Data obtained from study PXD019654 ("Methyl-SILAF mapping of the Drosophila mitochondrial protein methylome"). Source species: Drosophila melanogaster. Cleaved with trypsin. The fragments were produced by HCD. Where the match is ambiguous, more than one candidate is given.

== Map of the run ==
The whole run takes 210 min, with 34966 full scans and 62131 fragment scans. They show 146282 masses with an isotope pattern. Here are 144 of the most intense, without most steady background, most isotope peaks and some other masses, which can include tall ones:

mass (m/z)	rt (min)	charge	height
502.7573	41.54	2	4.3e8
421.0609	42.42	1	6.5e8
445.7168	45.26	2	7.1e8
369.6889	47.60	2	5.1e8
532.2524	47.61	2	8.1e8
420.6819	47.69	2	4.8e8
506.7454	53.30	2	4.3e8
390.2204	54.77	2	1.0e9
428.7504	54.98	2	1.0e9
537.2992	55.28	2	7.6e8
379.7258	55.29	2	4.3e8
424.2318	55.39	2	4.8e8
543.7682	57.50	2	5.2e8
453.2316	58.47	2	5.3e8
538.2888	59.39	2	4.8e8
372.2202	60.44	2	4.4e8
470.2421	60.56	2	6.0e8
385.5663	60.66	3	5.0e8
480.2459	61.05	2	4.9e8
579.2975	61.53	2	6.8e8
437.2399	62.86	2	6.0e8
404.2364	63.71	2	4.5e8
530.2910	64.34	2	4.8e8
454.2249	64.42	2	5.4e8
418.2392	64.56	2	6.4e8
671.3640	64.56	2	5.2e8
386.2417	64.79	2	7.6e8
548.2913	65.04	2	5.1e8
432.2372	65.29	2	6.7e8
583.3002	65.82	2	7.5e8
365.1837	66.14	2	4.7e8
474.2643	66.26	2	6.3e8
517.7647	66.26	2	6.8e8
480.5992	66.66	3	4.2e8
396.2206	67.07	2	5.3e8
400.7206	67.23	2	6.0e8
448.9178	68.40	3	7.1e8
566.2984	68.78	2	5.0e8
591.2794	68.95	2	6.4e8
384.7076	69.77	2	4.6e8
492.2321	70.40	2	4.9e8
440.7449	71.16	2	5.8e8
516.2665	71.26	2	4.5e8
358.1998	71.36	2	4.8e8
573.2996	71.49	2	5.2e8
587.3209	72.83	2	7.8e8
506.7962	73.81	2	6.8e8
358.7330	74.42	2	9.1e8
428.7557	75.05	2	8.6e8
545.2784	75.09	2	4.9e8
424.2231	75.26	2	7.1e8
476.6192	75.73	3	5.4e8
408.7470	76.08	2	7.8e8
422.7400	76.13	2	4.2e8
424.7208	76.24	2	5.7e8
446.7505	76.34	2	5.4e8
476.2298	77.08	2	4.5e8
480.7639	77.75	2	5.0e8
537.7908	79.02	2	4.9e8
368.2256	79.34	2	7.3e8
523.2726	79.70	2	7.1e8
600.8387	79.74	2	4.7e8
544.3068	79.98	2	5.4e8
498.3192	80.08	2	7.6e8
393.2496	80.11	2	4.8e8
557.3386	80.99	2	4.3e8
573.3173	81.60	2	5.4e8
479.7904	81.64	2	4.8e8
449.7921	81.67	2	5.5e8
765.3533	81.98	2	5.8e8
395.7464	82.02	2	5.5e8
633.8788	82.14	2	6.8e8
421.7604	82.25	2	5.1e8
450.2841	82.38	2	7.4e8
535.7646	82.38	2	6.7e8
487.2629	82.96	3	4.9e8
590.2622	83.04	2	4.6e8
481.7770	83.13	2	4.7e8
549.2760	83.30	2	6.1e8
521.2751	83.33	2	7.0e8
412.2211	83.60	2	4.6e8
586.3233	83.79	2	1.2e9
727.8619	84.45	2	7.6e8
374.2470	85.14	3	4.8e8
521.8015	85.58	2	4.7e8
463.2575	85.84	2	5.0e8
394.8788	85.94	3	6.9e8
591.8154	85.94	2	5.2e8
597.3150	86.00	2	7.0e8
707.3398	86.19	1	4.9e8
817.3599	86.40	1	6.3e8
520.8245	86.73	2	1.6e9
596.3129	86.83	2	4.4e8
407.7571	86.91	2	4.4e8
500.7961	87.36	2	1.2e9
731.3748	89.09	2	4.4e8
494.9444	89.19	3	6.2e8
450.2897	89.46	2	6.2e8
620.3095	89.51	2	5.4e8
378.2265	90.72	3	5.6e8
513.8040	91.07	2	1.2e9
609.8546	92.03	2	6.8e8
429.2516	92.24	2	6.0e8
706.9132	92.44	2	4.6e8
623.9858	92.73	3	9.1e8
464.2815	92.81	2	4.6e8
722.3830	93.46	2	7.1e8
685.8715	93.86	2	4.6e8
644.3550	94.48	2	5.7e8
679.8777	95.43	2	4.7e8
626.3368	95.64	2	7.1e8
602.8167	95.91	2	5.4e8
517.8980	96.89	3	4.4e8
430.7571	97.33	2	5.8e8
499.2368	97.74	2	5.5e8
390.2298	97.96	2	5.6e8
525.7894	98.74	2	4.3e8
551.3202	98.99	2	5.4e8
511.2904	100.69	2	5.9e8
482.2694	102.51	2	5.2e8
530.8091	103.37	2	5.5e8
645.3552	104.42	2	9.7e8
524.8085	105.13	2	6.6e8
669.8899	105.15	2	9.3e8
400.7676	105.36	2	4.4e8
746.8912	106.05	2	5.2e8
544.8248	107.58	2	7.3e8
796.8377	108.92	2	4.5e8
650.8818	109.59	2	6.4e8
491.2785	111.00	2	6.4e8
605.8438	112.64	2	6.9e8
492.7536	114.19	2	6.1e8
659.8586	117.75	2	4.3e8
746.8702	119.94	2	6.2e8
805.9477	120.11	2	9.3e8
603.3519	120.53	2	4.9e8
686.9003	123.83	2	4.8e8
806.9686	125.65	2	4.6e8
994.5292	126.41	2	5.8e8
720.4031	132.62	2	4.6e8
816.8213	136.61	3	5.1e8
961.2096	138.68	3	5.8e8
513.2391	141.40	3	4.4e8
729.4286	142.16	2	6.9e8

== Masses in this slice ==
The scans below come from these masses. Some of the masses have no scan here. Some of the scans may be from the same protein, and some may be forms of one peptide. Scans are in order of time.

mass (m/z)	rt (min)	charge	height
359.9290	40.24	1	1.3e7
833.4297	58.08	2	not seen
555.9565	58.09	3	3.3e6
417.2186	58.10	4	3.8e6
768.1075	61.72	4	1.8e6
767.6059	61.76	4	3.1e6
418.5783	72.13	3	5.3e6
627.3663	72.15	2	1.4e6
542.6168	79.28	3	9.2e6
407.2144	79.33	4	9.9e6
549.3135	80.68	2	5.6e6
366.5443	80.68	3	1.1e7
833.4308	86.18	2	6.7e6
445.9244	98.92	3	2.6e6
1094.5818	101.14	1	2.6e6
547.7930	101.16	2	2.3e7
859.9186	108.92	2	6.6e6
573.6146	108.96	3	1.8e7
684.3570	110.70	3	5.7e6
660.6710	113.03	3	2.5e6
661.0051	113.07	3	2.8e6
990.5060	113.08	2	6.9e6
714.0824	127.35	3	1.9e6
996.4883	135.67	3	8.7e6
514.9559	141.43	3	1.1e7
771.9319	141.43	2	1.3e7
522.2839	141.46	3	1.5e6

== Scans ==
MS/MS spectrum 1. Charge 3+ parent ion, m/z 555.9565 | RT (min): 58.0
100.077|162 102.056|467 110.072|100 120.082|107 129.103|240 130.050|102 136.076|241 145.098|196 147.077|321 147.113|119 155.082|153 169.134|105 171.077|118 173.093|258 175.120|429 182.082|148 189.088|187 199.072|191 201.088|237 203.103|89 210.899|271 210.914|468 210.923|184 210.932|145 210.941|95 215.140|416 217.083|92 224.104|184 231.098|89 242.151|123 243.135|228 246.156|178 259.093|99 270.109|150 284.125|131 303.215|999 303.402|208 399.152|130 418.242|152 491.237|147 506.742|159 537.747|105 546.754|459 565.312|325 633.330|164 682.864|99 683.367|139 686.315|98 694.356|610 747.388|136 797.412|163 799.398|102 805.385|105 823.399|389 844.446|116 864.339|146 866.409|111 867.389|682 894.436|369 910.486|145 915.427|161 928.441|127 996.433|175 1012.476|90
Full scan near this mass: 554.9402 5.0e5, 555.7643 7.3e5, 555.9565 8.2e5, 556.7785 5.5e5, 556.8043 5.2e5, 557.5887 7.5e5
Identified fragments:
- E immonium, 102.056
- y1, 175.120
- b2, 173.093
- a2, 145.098
- y10^2+, 633.330
- y6, 797.412
- b2-H2O, 155.082
- y7, 910.486
- y11^2+ M+1, 683.367
- y12^2+, 747.388
- b3-H2O, 284.125
- F immonium, 120.082
- H immonium, 110.072
- y11^2+, 682.864
Ranked matches:
  ATEVFAHIDKNQHR - 0.90
Protein: Small ribosomal subunit protein mS39 (Ptcd3, A1Z9A8)

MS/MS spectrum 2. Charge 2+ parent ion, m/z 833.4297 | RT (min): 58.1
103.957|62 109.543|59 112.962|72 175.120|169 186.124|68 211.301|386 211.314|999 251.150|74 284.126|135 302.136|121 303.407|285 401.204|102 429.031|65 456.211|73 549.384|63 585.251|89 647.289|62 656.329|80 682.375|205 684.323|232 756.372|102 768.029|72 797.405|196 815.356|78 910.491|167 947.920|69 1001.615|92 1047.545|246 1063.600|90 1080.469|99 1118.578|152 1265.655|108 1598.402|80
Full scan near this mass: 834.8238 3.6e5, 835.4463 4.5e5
Same neutral mass as scan 1, at another charge and at about the same time. The peaks in common include that scan's y1, y6 and y7.
Identified fragments:
- y8, 1047.545
- y5, 682.375
- y6, 797.405
- y1, 175.120
- y7, 910.491
- y9, 1118.578
- b3-H2O, 284.126
- b3, 302.136
- y10, 1265.655
- b4, 401.204
- b7, 756.372
Ranked matches:
  ATEVFAHIDKNQHR - 0.99
Protein: Small ribosomal subunit protein mS39 (Ptcd3, A1Z9A8)

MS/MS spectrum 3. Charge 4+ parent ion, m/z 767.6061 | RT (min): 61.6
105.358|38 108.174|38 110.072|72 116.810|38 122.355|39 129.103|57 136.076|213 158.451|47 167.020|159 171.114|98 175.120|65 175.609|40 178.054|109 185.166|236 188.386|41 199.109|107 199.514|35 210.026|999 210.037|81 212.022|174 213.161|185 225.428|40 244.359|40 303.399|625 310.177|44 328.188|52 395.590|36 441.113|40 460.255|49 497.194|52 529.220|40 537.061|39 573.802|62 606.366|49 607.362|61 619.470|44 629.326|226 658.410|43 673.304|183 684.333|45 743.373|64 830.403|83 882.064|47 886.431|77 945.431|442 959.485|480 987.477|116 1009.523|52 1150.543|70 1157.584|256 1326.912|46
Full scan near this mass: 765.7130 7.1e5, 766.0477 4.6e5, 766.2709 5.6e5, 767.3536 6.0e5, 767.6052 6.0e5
Identified fragments:
- Y immonium, 136.076
- y9, 987.477
- b2, 199.109
- a2, 171.114
- y8, 886.431
- H immonium, 110.072
- y10, 1150.543
- y1, 175.120
- y6, 684.333
Ranked matches:
  TPYSDGHAATHEEASKPHYTTTTSSFSR as its M+1 isotope - 0.60
Protein: SD19278p (Tim23, Q8MRW1), if the peptide is right

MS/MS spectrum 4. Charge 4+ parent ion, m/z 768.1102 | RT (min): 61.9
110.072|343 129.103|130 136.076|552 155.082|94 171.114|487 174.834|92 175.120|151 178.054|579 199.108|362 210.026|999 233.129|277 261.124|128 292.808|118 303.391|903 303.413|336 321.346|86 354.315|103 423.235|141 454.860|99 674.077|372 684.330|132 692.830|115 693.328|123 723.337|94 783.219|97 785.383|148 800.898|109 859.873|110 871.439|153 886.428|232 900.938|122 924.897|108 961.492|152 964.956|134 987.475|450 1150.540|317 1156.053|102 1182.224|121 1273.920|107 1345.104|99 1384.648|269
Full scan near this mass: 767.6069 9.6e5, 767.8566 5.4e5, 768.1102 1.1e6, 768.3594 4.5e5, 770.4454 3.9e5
Identified fragments:
- Y immonium, 136.076
- a2, 171.114
- y9, 987.475
- b2, 199.108
- H immonium, 110.072
- y10, 1150.540
- y12, 1384.648
- y8, 886.428
- y1, 175.120
- y7, 785.383
- y17^2+, 964.956
- y6, 684.330
- y12^2+ M+1, 693.328
- y12^2+, 692.830
Ranked matches:
  TPYSDGHAATHEEASKPHYTTTTSSFSR as its M+3 isotope - 0.90
Protein: SD19278p (Tim23, Q8MRW1)

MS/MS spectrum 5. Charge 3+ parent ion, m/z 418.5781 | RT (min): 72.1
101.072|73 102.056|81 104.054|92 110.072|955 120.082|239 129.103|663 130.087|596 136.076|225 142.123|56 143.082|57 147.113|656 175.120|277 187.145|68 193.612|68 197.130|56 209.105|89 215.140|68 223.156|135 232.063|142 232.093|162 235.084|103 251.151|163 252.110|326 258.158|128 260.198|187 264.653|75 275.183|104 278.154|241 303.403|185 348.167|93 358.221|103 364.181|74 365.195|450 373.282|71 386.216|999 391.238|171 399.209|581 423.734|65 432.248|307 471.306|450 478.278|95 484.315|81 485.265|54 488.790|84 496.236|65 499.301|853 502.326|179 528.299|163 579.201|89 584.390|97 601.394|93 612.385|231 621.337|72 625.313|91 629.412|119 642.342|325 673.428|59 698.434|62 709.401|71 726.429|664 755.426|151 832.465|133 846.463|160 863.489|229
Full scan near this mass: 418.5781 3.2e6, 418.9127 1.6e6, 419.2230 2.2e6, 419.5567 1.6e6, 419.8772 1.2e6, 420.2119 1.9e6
Identified fragments:
- b3, 386.216
- H immonium, 110.072
- b4, 499.301
- b6, 726.429
- y1-H2O, 129.103
- y1, 147.113
- y1-NH3, 130.087
- int(LNH), 365.195
- a4, 471.306
- int(NH), 252.110
- y5, 642.342
- b7^2+, 432.248
- y2, 278.154
- b5, 612.385
- b7, 863.489
- y3, 391.238
- int(HI), 251.151
- y4, 528.299
- b7-NH3, 846.463
- y6, 755.426
- int(HI-CO), 223.156
- b2, 258.158
- a3, 358.221
- a5, 584.390
- int(LLNH), 478.278
- M immonium, 104.054
- y5-NH3, 625.313
- b8^2+, 488.790
- y4^2+, 264.653
- Q immonium, 101.072
- b6-NH3, 709.401
- b3^2+, 193.612
- int(NHIM), 496.236
- b7-NH3^2+, 423.734
- a6, 698.434
Ranked matches:
  RTQLLNHIMK - 0.99
Protein: SD19278p (Tim23, Q8MRW1)
Probable second peptide in the scan: NTAHC(cam)AVEILK, 3+, precursor 419.22. Ions: y2 260.198, y3 373.282, y4 502.326, y5 601.394, y7 832.465

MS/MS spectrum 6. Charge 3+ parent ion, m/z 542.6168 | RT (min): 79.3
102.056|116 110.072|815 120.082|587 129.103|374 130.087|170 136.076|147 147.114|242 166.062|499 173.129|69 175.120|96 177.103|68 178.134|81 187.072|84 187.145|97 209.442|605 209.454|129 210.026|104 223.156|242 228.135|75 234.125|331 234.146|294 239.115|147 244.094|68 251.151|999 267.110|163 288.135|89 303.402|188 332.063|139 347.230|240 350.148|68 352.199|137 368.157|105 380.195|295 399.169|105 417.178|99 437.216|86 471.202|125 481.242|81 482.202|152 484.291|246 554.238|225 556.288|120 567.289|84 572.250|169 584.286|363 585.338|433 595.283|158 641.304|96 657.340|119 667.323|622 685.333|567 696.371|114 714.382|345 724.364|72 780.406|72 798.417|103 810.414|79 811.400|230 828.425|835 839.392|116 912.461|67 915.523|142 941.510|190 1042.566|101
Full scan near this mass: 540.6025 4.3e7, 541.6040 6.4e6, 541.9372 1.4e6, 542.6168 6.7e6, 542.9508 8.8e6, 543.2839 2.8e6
Identified fragments:
- b2, 251.151
- y7, 828.425
- H immonium, 110.072
- b6-H2O, 667.323
- F immonium, 120.082
- b6, 685.333
- y5, 585.338
- y1-H2O, 129.103
- b5, 584.286
- y6, 714.382
- b3, 380.195
- y2, 234.146
- y4, 484.291
- a2, 223.156
- y1, 147.114
- y3, 347.230
- y7-NH3, 811.400
- y8, 941.510
- y1-NH3, 130.087
- int(HE), 267.110
- int(NETH), 482.202
- int(TH), 239.115
- a3, 352.199
- int(HEGF), 471.202
- a5, 556.288
- a6, 657.340
- E immonium, 102.056
- y6-H2O, 696.371
- int(ETH), 368.157
- b7, 798.417
- y9, 1042.566
- b4, 437.216
- int(EG), 187.072
- int(ETHL), 481.242
- y7-H2O, 810.414
- int(LN), 228.135
- b7-H2O, 780.406
- int(NE), 244.094
- int(ETH-H2O), 350.148
- b8, 912.461
Ranked matches:
  IHEGFTLNETHLSK - 0.99
Protein: Small ribosomal subunit protein mS39 (Ptcd3, A1Z9A8)

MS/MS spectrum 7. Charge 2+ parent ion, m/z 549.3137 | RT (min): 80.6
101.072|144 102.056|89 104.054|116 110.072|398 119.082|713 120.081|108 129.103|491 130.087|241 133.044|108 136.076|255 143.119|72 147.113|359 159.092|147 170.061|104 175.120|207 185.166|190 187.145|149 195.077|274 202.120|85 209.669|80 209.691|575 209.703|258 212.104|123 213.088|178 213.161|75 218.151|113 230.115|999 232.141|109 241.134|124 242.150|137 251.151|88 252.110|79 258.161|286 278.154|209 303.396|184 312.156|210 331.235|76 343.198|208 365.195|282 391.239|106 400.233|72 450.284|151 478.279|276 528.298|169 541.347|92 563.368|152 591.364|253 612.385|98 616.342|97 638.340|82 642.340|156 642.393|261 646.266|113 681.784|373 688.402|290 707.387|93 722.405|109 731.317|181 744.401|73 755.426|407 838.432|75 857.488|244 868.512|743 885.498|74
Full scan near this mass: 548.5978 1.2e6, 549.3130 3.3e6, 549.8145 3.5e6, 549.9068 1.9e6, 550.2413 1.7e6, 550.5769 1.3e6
Against scan 5, the neutral mass is about 156.10 Da lighter. Shared peaks include that scan's y1, y2, y3, y4, y5 and y6. Shifted by that mass: that scan's b3 to 230.115 (b2 here), b4 to 343.198 (b3 here), b7 to 707.387 (b6 here).
Identified fragments:
- b2, 230.115
- y7, 868.512
- y1-H2O, 129.103
- y6, 755.426
- H immonium, 110.072
- y1, 147.113
- int(LNH), 365.195
- int(LLNH), 478.279
- y1-NH3, 130.087
- y2, 278.154
- b3, 343.198
- b2-NH3, 213.088
- y4, 528.298
- y5, 642.340
- Q immonium, 101.072
- b2-H2O, 212.104
- M immonium, 104.054
- y3, 391.239
- b6, 707.387
- a2, 202.120
Ranked matches:
  TQLLNHIMK - 0.99
Protein: SD19278p (Tim23, Q8MRW1)

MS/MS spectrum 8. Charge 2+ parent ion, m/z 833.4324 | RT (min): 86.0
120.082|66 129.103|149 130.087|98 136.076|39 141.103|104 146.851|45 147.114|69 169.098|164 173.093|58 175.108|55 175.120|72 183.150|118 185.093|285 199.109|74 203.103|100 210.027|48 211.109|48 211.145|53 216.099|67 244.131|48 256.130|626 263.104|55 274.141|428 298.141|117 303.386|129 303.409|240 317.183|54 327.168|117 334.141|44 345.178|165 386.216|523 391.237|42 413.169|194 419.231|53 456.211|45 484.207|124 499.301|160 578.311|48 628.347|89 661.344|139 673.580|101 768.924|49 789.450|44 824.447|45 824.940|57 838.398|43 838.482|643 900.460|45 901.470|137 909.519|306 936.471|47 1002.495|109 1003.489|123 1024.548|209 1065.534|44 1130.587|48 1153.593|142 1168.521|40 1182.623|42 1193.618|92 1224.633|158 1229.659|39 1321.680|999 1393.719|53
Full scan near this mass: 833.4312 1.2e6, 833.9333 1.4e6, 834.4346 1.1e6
Identified fragments:
- y12, 1321.680
- y7, 838.482
- b3-H2O, 256.130
- y3, 386.216
- b3, 274.141
- y8, 909.519
- b2-H2O, 185.093
- y9, 1024.548
- int(PAED), 413.169
- b4, 345.178
- int(AP), 169.098
- y4, 499.301
- y11, 1224.633
- y10, 1153.593
- y12^2+, 661.344
- int(PAEDA), 484.207
- int(PI-CO), 183.150
- b4-H2O, 327.168
- int(PAE), 298.141
- int(AP-CO), 141.103
- b2, 203.103
- y5, 628.347
- y1, 175.120
- int(TA), 173.093
- a2, 175.108
- a4, 317.183
- int(PI), 211.145
- int(TAA), 244.131
Ranked matches:
  TTAAPAEDAPIEIPNR - 0.99
Protein: Small ribosomal subunit protein mS39 (Ptcd3, A1Z9A8)

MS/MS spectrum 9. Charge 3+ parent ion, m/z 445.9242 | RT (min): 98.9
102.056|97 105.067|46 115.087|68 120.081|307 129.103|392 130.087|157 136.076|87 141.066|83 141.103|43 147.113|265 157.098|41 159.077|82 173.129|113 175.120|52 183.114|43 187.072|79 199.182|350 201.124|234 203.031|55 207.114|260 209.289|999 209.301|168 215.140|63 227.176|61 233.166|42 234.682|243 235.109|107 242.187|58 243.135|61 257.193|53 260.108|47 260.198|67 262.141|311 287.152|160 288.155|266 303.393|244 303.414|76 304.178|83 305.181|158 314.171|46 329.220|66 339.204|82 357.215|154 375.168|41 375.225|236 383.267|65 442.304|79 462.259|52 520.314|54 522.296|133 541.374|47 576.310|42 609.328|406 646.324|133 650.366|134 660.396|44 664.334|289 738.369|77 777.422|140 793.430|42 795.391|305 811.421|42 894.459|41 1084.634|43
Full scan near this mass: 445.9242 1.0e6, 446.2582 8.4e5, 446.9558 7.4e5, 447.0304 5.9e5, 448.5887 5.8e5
Identified fragments:
- y5, 609.328
- y1-H2O, 129.103
- y2, 262.141
- F immonium, 120.081
- y7, 795.391
- y1, 147.113
- y3, 375.225
- y1-NH3, 130.087
- y3-H2O, 357.215
- y4, 522.296
- E immonium, 102.056
- b4, 442.304
- y6, 738.369
- b3, 329.220
- b2, 242.187
- b5, 541.374
- y8, 894.459
Ranked matches:
  LKSLVGESFLDK - 0.99
Protein: Small ribosomal subunit protein mS39 (Ptcd3, A1Z9A8)

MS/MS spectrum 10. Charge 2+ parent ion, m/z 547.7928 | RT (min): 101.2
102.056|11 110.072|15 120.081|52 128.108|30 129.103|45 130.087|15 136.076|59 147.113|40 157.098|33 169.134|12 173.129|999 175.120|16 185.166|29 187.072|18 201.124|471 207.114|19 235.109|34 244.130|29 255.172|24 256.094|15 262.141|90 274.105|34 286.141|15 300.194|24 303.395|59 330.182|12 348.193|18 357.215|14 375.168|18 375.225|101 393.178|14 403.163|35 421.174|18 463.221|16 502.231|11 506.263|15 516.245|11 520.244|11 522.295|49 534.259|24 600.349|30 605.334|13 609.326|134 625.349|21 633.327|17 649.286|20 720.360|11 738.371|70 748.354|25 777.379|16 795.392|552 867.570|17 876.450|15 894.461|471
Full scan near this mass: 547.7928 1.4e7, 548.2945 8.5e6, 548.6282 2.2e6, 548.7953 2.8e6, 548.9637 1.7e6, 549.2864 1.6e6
Against scan 9, this peptide measures about 241.18 Da lighter. The peaks in common include that scan's y1, y2, y3, y4, y5, y6, y7 and y8. Shifted by that mass: that scan's b4 to 201.124 (b2 here), b5 to 300.194 (b3 here).
Identified fragments:
- a2, 173.129
- y7, 795.392
- y8, 894.461
- b2, 201.124
- y5, 609.326
- y3, 375.225
- y2, 262.141
- y6, 738.371
- F immonium, 120.081
- y4, 522.295
- y1-H2O, 129.103
- y1, 147.113
- int(SF), 235.109
- int(GES), 274.105
- int(VG), 157.098
- y2-H2O, 244.130
- b3, 300.194
- int(SF-CO), 207.114
- int(GE), 187.072
- int(GESF), 421.174
- int(SFL), 348.193
- int(SFLD), 463.221
- y7-H2O, 777.379
- int(VGE), 286.141
- y8-H2O, 876.450
- int(GES-H2O), 256.094
- y1-NH3, 130.087
- b4, 357.215
- int(SFL-H2O), 330.182
- E immonium, 102.056
- b7, 720.360
Ranked matches:
  SLVGESFLDK - 0.99
Protein: Small ribosomal subunit protein mS39 (Ptcd3, A1Z9A8)

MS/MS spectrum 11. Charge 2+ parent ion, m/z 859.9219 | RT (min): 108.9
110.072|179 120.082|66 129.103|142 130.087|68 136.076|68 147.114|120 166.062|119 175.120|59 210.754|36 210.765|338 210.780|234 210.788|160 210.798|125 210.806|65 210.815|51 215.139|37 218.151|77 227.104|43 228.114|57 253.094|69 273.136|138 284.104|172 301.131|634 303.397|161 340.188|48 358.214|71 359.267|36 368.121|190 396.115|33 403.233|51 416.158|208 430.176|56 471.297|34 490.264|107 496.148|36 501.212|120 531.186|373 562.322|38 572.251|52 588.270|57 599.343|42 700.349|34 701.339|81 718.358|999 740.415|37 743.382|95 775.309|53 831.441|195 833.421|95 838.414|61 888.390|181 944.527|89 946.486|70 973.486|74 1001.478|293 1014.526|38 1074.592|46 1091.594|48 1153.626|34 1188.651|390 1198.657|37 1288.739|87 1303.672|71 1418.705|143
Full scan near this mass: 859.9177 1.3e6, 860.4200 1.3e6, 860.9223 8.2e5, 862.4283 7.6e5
Identified fragments:
- y7, 718.358
- b2, 301.131
- y11, 1188.651
- b4, 531.186
- b8, 1001.478
- b3, 416.158
- y8, 831.441
- int(HDD), 368.121
- b7, 888.390
- H immonium, 110.072
- y13, 1418.705
- y1-H2O, 129.103
- a2, 273.136
- y1, 147.114
- int(PMSNA), 501.212
- y5, 490.264
- y9, 944.527
- y7-NH3, 701.339
- y2, 218.151
- a8, 973.486
- int(PFL), 358.214
- y12, 1303.672
- int(HD), 253.094
- Y immonium, 136.076
- y1-NH3, 130.087
- F immonium, 120.082
- int(PMSN), 430.176
- b6, 775.309
- int(PMSNAA), 572.251
- y4, 403.233
- y10, 1091.594
- int(PFLI), 471.297
- y7-H2O, 700.349
Ranked matches:
  YHDDPFLIPMSNAAK - 0.99
Protein: Small ribosomal subunit protein mS39 (Ptcd3, A1Z9A8)

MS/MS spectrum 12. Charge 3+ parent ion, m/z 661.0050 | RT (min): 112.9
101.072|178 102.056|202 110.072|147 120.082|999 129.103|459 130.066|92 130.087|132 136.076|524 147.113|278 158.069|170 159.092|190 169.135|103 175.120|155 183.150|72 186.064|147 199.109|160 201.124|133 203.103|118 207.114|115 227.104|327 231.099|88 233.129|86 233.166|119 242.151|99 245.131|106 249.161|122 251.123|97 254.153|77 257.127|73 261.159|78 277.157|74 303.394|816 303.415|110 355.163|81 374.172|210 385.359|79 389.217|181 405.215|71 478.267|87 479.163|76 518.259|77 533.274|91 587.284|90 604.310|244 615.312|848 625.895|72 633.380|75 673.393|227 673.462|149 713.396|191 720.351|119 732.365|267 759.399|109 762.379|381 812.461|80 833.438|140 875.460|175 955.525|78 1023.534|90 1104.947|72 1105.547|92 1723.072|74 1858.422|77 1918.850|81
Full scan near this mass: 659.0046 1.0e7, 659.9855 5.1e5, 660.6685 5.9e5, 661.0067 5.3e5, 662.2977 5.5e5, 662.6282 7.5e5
Identified fragments:
- F immonium, 120.082
- y6, 615.312
- Y immonium, 136.076
- y1-H2O, 129.103
- y7, 762.379
- int(PE), 227.104
- y1, 147.113
- b6, 732.365
- b5, 604.310
- int(PEF), 374.172
- E immonium, 102.056
- y4, 389.217
- Q immonium, 101.072
- y8, 875.460
- int(PE-CO), 199.109
- y1-NH3, 130.087
- a2, 249.161
- int(FP), 245.131
- int(LQ), 242.151
- y5-NH3^2+, 251.123
- b9, 1105.547
- b4, 533.274
- b5-NH3, 587.284
- int(QPE), 355.163
- y2, 261.159
- y5, 518.259
- b2, 277.157
- int(QQ), 257.127
- b3, 405.215
Ranked matches:
  YLQQAQPEFIFPEGANK as its M+1 isotope - 0.99
Protein: SD19278p (Tim23, Q8MRW1)

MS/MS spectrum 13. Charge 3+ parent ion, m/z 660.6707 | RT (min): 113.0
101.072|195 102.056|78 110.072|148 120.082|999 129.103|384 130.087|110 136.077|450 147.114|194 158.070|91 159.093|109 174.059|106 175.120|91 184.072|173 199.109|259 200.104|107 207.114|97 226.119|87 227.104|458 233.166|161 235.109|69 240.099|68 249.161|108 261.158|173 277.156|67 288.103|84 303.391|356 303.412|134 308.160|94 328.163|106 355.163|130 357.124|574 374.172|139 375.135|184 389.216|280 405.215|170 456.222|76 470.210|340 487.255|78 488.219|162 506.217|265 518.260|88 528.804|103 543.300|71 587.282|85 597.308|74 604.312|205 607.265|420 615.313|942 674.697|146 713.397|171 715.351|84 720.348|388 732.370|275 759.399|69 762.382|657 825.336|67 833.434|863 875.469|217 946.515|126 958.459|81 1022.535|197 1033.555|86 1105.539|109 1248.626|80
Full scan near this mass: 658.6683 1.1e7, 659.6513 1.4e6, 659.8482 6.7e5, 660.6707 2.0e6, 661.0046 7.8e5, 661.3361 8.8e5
Identified fragments:
- F immonium, 120.082
- y6, 615.313
- y7, 762.382
- int(PE), 227.104
- Y immonium, 136.077
- y1-H2O, 129.103
- y4, 389.216
- b6, 732.370
- int(PE-CO), 199.109
- y8, 875.469
- b5, 604.312
- y9, 1022.535
- Q immonium, 101.072
- y1, 147.114
- y2, 261.158
- b3, 405.215
- int(PEF), 374.172
- int(QPE), 355.163
- y1-NH3, 130.087
- b9, 1105.539
- a2, 249.161
- int(QA), 200.104
- int(QQA), 328.163
- y6^2+, 308.160
- y5, 518.260
- int(QP), 226.119
- b5-NH3, 587.282
- b6-NH3, 715.351
- b8, 958.459
- y11, 1248.626
- int(PEFI), 487.255
- E immonium, 102.056
- int(QQAQ), 456.222
- y6-H2O, 597.308
- b2, 277.156
Ranked matches:
  YLQQAQPEFIFPEGANK - 0.99
Protein: SD19278p (Tim23, Q8MRW1)

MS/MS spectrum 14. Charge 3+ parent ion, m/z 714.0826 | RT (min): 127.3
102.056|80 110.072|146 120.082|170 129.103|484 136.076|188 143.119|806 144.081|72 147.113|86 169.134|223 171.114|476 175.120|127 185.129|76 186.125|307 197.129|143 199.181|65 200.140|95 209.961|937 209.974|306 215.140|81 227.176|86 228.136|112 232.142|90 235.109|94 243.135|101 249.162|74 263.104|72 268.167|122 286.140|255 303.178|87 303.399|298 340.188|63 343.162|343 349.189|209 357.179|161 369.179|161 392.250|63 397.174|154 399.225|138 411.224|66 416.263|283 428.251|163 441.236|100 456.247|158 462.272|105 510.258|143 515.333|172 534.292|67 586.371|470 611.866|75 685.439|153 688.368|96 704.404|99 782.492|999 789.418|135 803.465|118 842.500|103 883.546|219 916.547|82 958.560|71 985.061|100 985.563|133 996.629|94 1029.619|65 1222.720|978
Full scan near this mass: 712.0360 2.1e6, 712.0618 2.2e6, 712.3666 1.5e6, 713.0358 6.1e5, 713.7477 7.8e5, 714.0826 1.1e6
Identified fragments: none
Ranked matches: unidentified

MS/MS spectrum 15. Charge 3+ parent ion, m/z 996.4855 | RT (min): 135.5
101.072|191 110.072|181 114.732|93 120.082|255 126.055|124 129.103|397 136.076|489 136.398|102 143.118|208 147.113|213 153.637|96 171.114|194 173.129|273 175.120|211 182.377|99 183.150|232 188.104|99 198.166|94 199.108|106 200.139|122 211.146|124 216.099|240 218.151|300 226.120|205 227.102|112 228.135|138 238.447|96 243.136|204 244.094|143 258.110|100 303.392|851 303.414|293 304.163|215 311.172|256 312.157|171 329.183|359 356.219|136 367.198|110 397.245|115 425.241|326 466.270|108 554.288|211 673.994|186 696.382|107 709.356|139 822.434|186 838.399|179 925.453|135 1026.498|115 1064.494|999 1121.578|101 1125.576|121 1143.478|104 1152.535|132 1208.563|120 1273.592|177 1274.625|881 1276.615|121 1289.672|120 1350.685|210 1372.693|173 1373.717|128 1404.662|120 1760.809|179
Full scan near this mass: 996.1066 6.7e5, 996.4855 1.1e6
Identified fragments:
- y8, 1064.494
- y10, 1274.625
- Y immonium, 136.076
- b3, 329.183
- b4-NH3, 425.241
- b3-H2O, 311.172
- F immonium, 120.082
- b2, 216.099
- int(PI-CO), 183.150
- y2, 304.163
- y1, 175.120
- b5-NH3, 554.288
- int(LE), 243.136
- a1, 101.072
- H immonium, 110.072
- y14, 1760.809
- y6, 838.399
- y20^2+, 1273.592
- b3-NH3, 312.157
- int(N(deam)Q), 244.094
- y5, 709.356
- int(LLE), 356.219
- int(PI), 211.146
- int(EP), 227.102
- int(EP-CO), 199.108
- int(QE), 258.110
- a2, 188.104
Ranked matches:
  QSLLELVC(cam)FHNN(deam)QEPIPEEYIEER - 0.35
  QSLLELVC(cam)FHN(deam)NQEPIPEEYIEER - 0.30
  QSLLELVC(cam)FHNNQEPIPEEYIEER as its M+1 isotope - 0.15
  QSLLELVC(cam)FHNNQ(deam)EPIPEEYIEER - 0.05
Protein: Small ribosomal subunit protein mS39 (Ptcd3, A1Z9A8)

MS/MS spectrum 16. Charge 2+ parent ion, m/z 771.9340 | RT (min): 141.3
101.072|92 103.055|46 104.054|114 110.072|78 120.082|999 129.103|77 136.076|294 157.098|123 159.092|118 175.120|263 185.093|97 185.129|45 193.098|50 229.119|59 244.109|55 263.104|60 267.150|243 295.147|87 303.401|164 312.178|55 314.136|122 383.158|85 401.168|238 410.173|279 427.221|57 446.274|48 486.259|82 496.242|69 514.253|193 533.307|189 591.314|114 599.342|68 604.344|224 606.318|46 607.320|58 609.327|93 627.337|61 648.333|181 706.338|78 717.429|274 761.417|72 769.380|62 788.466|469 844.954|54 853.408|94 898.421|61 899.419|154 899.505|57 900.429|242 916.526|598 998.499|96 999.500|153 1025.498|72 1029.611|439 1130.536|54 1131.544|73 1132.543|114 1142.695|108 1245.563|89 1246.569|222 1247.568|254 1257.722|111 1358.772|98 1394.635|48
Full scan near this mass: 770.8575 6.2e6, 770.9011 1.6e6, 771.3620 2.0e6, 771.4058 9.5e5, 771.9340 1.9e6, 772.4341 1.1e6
Identified fragments:
- y9, 916.526
- y8, 788.466
- y10, 1029.611
- y7, 717.429
- y1, 175.120
- b4, 401.168
- y6, 604.344
- b5, 514.253
- y5, 533.307
- a2, 157.098
- int(PTD), 314.136
- y12, 1257.722
- y11, 1142.695
- y13, 1358.772
- b2, 185.093
- b6-H2O, 609.327
- Q immonium, 101.072
- b4-H2O, 383.158
- a5, 486.259
- b5-H2O, 496.242
- a6, 599.342
- b6, 627.337
- int(DL), 229.119
- y9-NH3, 899.505
- int(PTDL), 427.221
- y4, 446.274
- int(AL), 185.129
Ranked matches:
  SPTDLLQALASTVAR - 0.99
Protein: Small ribosomal subunit protein mS39 (Ptcd3, A1Z9A8)

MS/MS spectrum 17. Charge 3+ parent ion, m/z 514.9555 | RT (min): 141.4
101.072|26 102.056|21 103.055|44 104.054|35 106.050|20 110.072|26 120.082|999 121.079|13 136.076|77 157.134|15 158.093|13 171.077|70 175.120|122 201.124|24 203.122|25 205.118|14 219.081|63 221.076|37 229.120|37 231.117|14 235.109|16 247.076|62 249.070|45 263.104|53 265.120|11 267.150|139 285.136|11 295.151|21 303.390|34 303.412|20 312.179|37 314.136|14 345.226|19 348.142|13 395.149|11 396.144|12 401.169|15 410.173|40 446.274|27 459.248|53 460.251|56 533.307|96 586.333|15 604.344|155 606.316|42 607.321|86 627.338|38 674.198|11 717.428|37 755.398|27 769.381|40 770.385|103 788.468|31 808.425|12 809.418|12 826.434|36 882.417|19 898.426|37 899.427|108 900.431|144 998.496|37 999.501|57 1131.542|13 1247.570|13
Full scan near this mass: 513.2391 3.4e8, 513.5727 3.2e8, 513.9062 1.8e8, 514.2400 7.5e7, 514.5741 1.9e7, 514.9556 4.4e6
Same neutral mass as scan 16, in a different charge state and at about the same time. Recurring here: scan 16's b4, b6, y1, y4, y5, y6, y7 and y8.
Identified fragments:
- y6, 604.344
- y1, 175.120
- y5, 533.307
- b6, 627.338
- y7, 717.428
- b8, 826.434
- y8, 788.468
- y4, 446.274
- b7, 755.398
- Q immonium, 101.072
- y3, 345.226
- b4, 401.169
- y6-H2O, 586.333
- y1-NH3, 158.093
- b8-H2O, 808.425
Ranked matches:
  SPTDLLQALASTVAR - 0.99
Protein: Small ribosomal subunit protein mS39 (Ptcd3, A1Z9A8)

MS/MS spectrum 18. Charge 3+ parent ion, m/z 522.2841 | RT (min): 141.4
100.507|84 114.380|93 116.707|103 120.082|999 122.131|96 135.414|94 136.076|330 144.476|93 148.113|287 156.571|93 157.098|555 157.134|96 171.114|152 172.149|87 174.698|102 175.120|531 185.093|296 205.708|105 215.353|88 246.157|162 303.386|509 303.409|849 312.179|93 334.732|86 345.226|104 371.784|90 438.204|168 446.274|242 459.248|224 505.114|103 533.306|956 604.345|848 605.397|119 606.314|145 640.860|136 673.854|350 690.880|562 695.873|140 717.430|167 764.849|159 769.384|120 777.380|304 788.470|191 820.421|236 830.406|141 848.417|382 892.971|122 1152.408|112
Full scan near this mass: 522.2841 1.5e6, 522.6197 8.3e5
Against scan 16, the neutral mass is about 21.98 Da heavier. The peaks in common include that scan's b2, y1, y4, y5, y6, y7 and y8.
Identified fragments:
- y5, 533.306
- y6, 604.345
- y13^2+, 690.880
- a2, 157.098
- y1, 175.120
- b8, 848.417
- b7, 777.380
- b2, 185.093
- y4, 446.274
- a8, 820.421
- y8, 788.470
- y7, 717.430
- y2, 246.157
- int(VA), 171.114
- b8-H2O, 830.406
- y3, 345.226
Ranked matches:
  SPTDLLQALASTVAR with a sodium ion in place of a proton (+21.982 Da); the site is not settled - 0.90
Protein: Small ribosomal subunit protein mS39 (Ptcd3, A1Z9A8)

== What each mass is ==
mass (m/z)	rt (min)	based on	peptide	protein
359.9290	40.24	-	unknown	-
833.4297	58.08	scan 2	ATEVFAHIDKNQHR	Ptcd3
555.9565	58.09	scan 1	ATEVFAHIDKNQHR	Ptcd3
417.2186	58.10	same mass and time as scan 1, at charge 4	ATEVFAHIDKNQHR	Ptcd3
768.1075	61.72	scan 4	TPYSDGHAATHEEASKPHYTTTTSSFSR as its M+3 isotope	Tim23
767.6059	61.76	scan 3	TPYSDGHAATHEEASKPHYTTTTSSFSR as its M+1 isotope (uncertain)	Tim23, if the peptide is right
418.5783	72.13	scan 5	RTQLLNHIMK	Tim23
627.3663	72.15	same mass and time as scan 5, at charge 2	RTQLLNHIMK	Tim23
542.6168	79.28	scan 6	IHEGFTLNETHLSK	Ptcd3
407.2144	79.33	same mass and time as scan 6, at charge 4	IHEGFTLNETHLSK	Ptcd3
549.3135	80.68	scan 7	TQLLNHIMK	Tim23
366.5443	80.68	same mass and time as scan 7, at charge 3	TQLLNHIMK	Tim23
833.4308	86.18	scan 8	TTAAPAEDAPIEIPNR	Ptcd3
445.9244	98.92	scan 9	LKSLVGESFLDK	Ptcd3
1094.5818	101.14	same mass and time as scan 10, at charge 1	SLVGESFLDK	Ptcd3
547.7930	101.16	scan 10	SLVGESFLDK	Ptcd3
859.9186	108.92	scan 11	YHDDPFLIPMSNAAK	Ptcd3
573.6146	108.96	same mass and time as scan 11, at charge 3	YHDDPFLIPMSNAAK	Ptcd3
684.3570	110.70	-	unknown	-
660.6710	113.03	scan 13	YLQQAQPEFIFPEGANK	Tim23
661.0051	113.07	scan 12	YLQQAQPEFIFPEGANK as its M+1 isotope	Tim23
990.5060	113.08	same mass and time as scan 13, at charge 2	YLQQAQPEFIFPEGANK	Tim23
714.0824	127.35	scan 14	unknown	-
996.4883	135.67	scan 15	QSLLELVC(cam)FHNN(deam)QEPIPEEYIEER (uncertain)	Ptcd3
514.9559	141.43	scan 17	SPTDLLQALASTVAR	Ptcd3
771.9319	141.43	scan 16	SPTDLLQALASTVAR	Ptcd3
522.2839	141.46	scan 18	SPTDLLQALASTVAR plus a sodium ion in place of a proton (+21.982 Da), site not determined	Ptcd3

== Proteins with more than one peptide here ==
- Scans 1, 2, 6, 8, 9, 10, 11, 15, 16, 17 and 18: 8 peptides of Small ribosomal subunit protein mS39 (Ptcd3, A1Z9A8). These scans cover residues 27-42, 46-60, 69-83, 169-192, 567-580 and 627-652 of its 652 residues.
- Scans 4, 5, 7, 12 and 13: 4 peptides of SD19278p (Tim23, Q8MRW1). These scans cover residues 8-35, 48-64 and 110-119 of its 206 residues. Scan 3 may belong here too.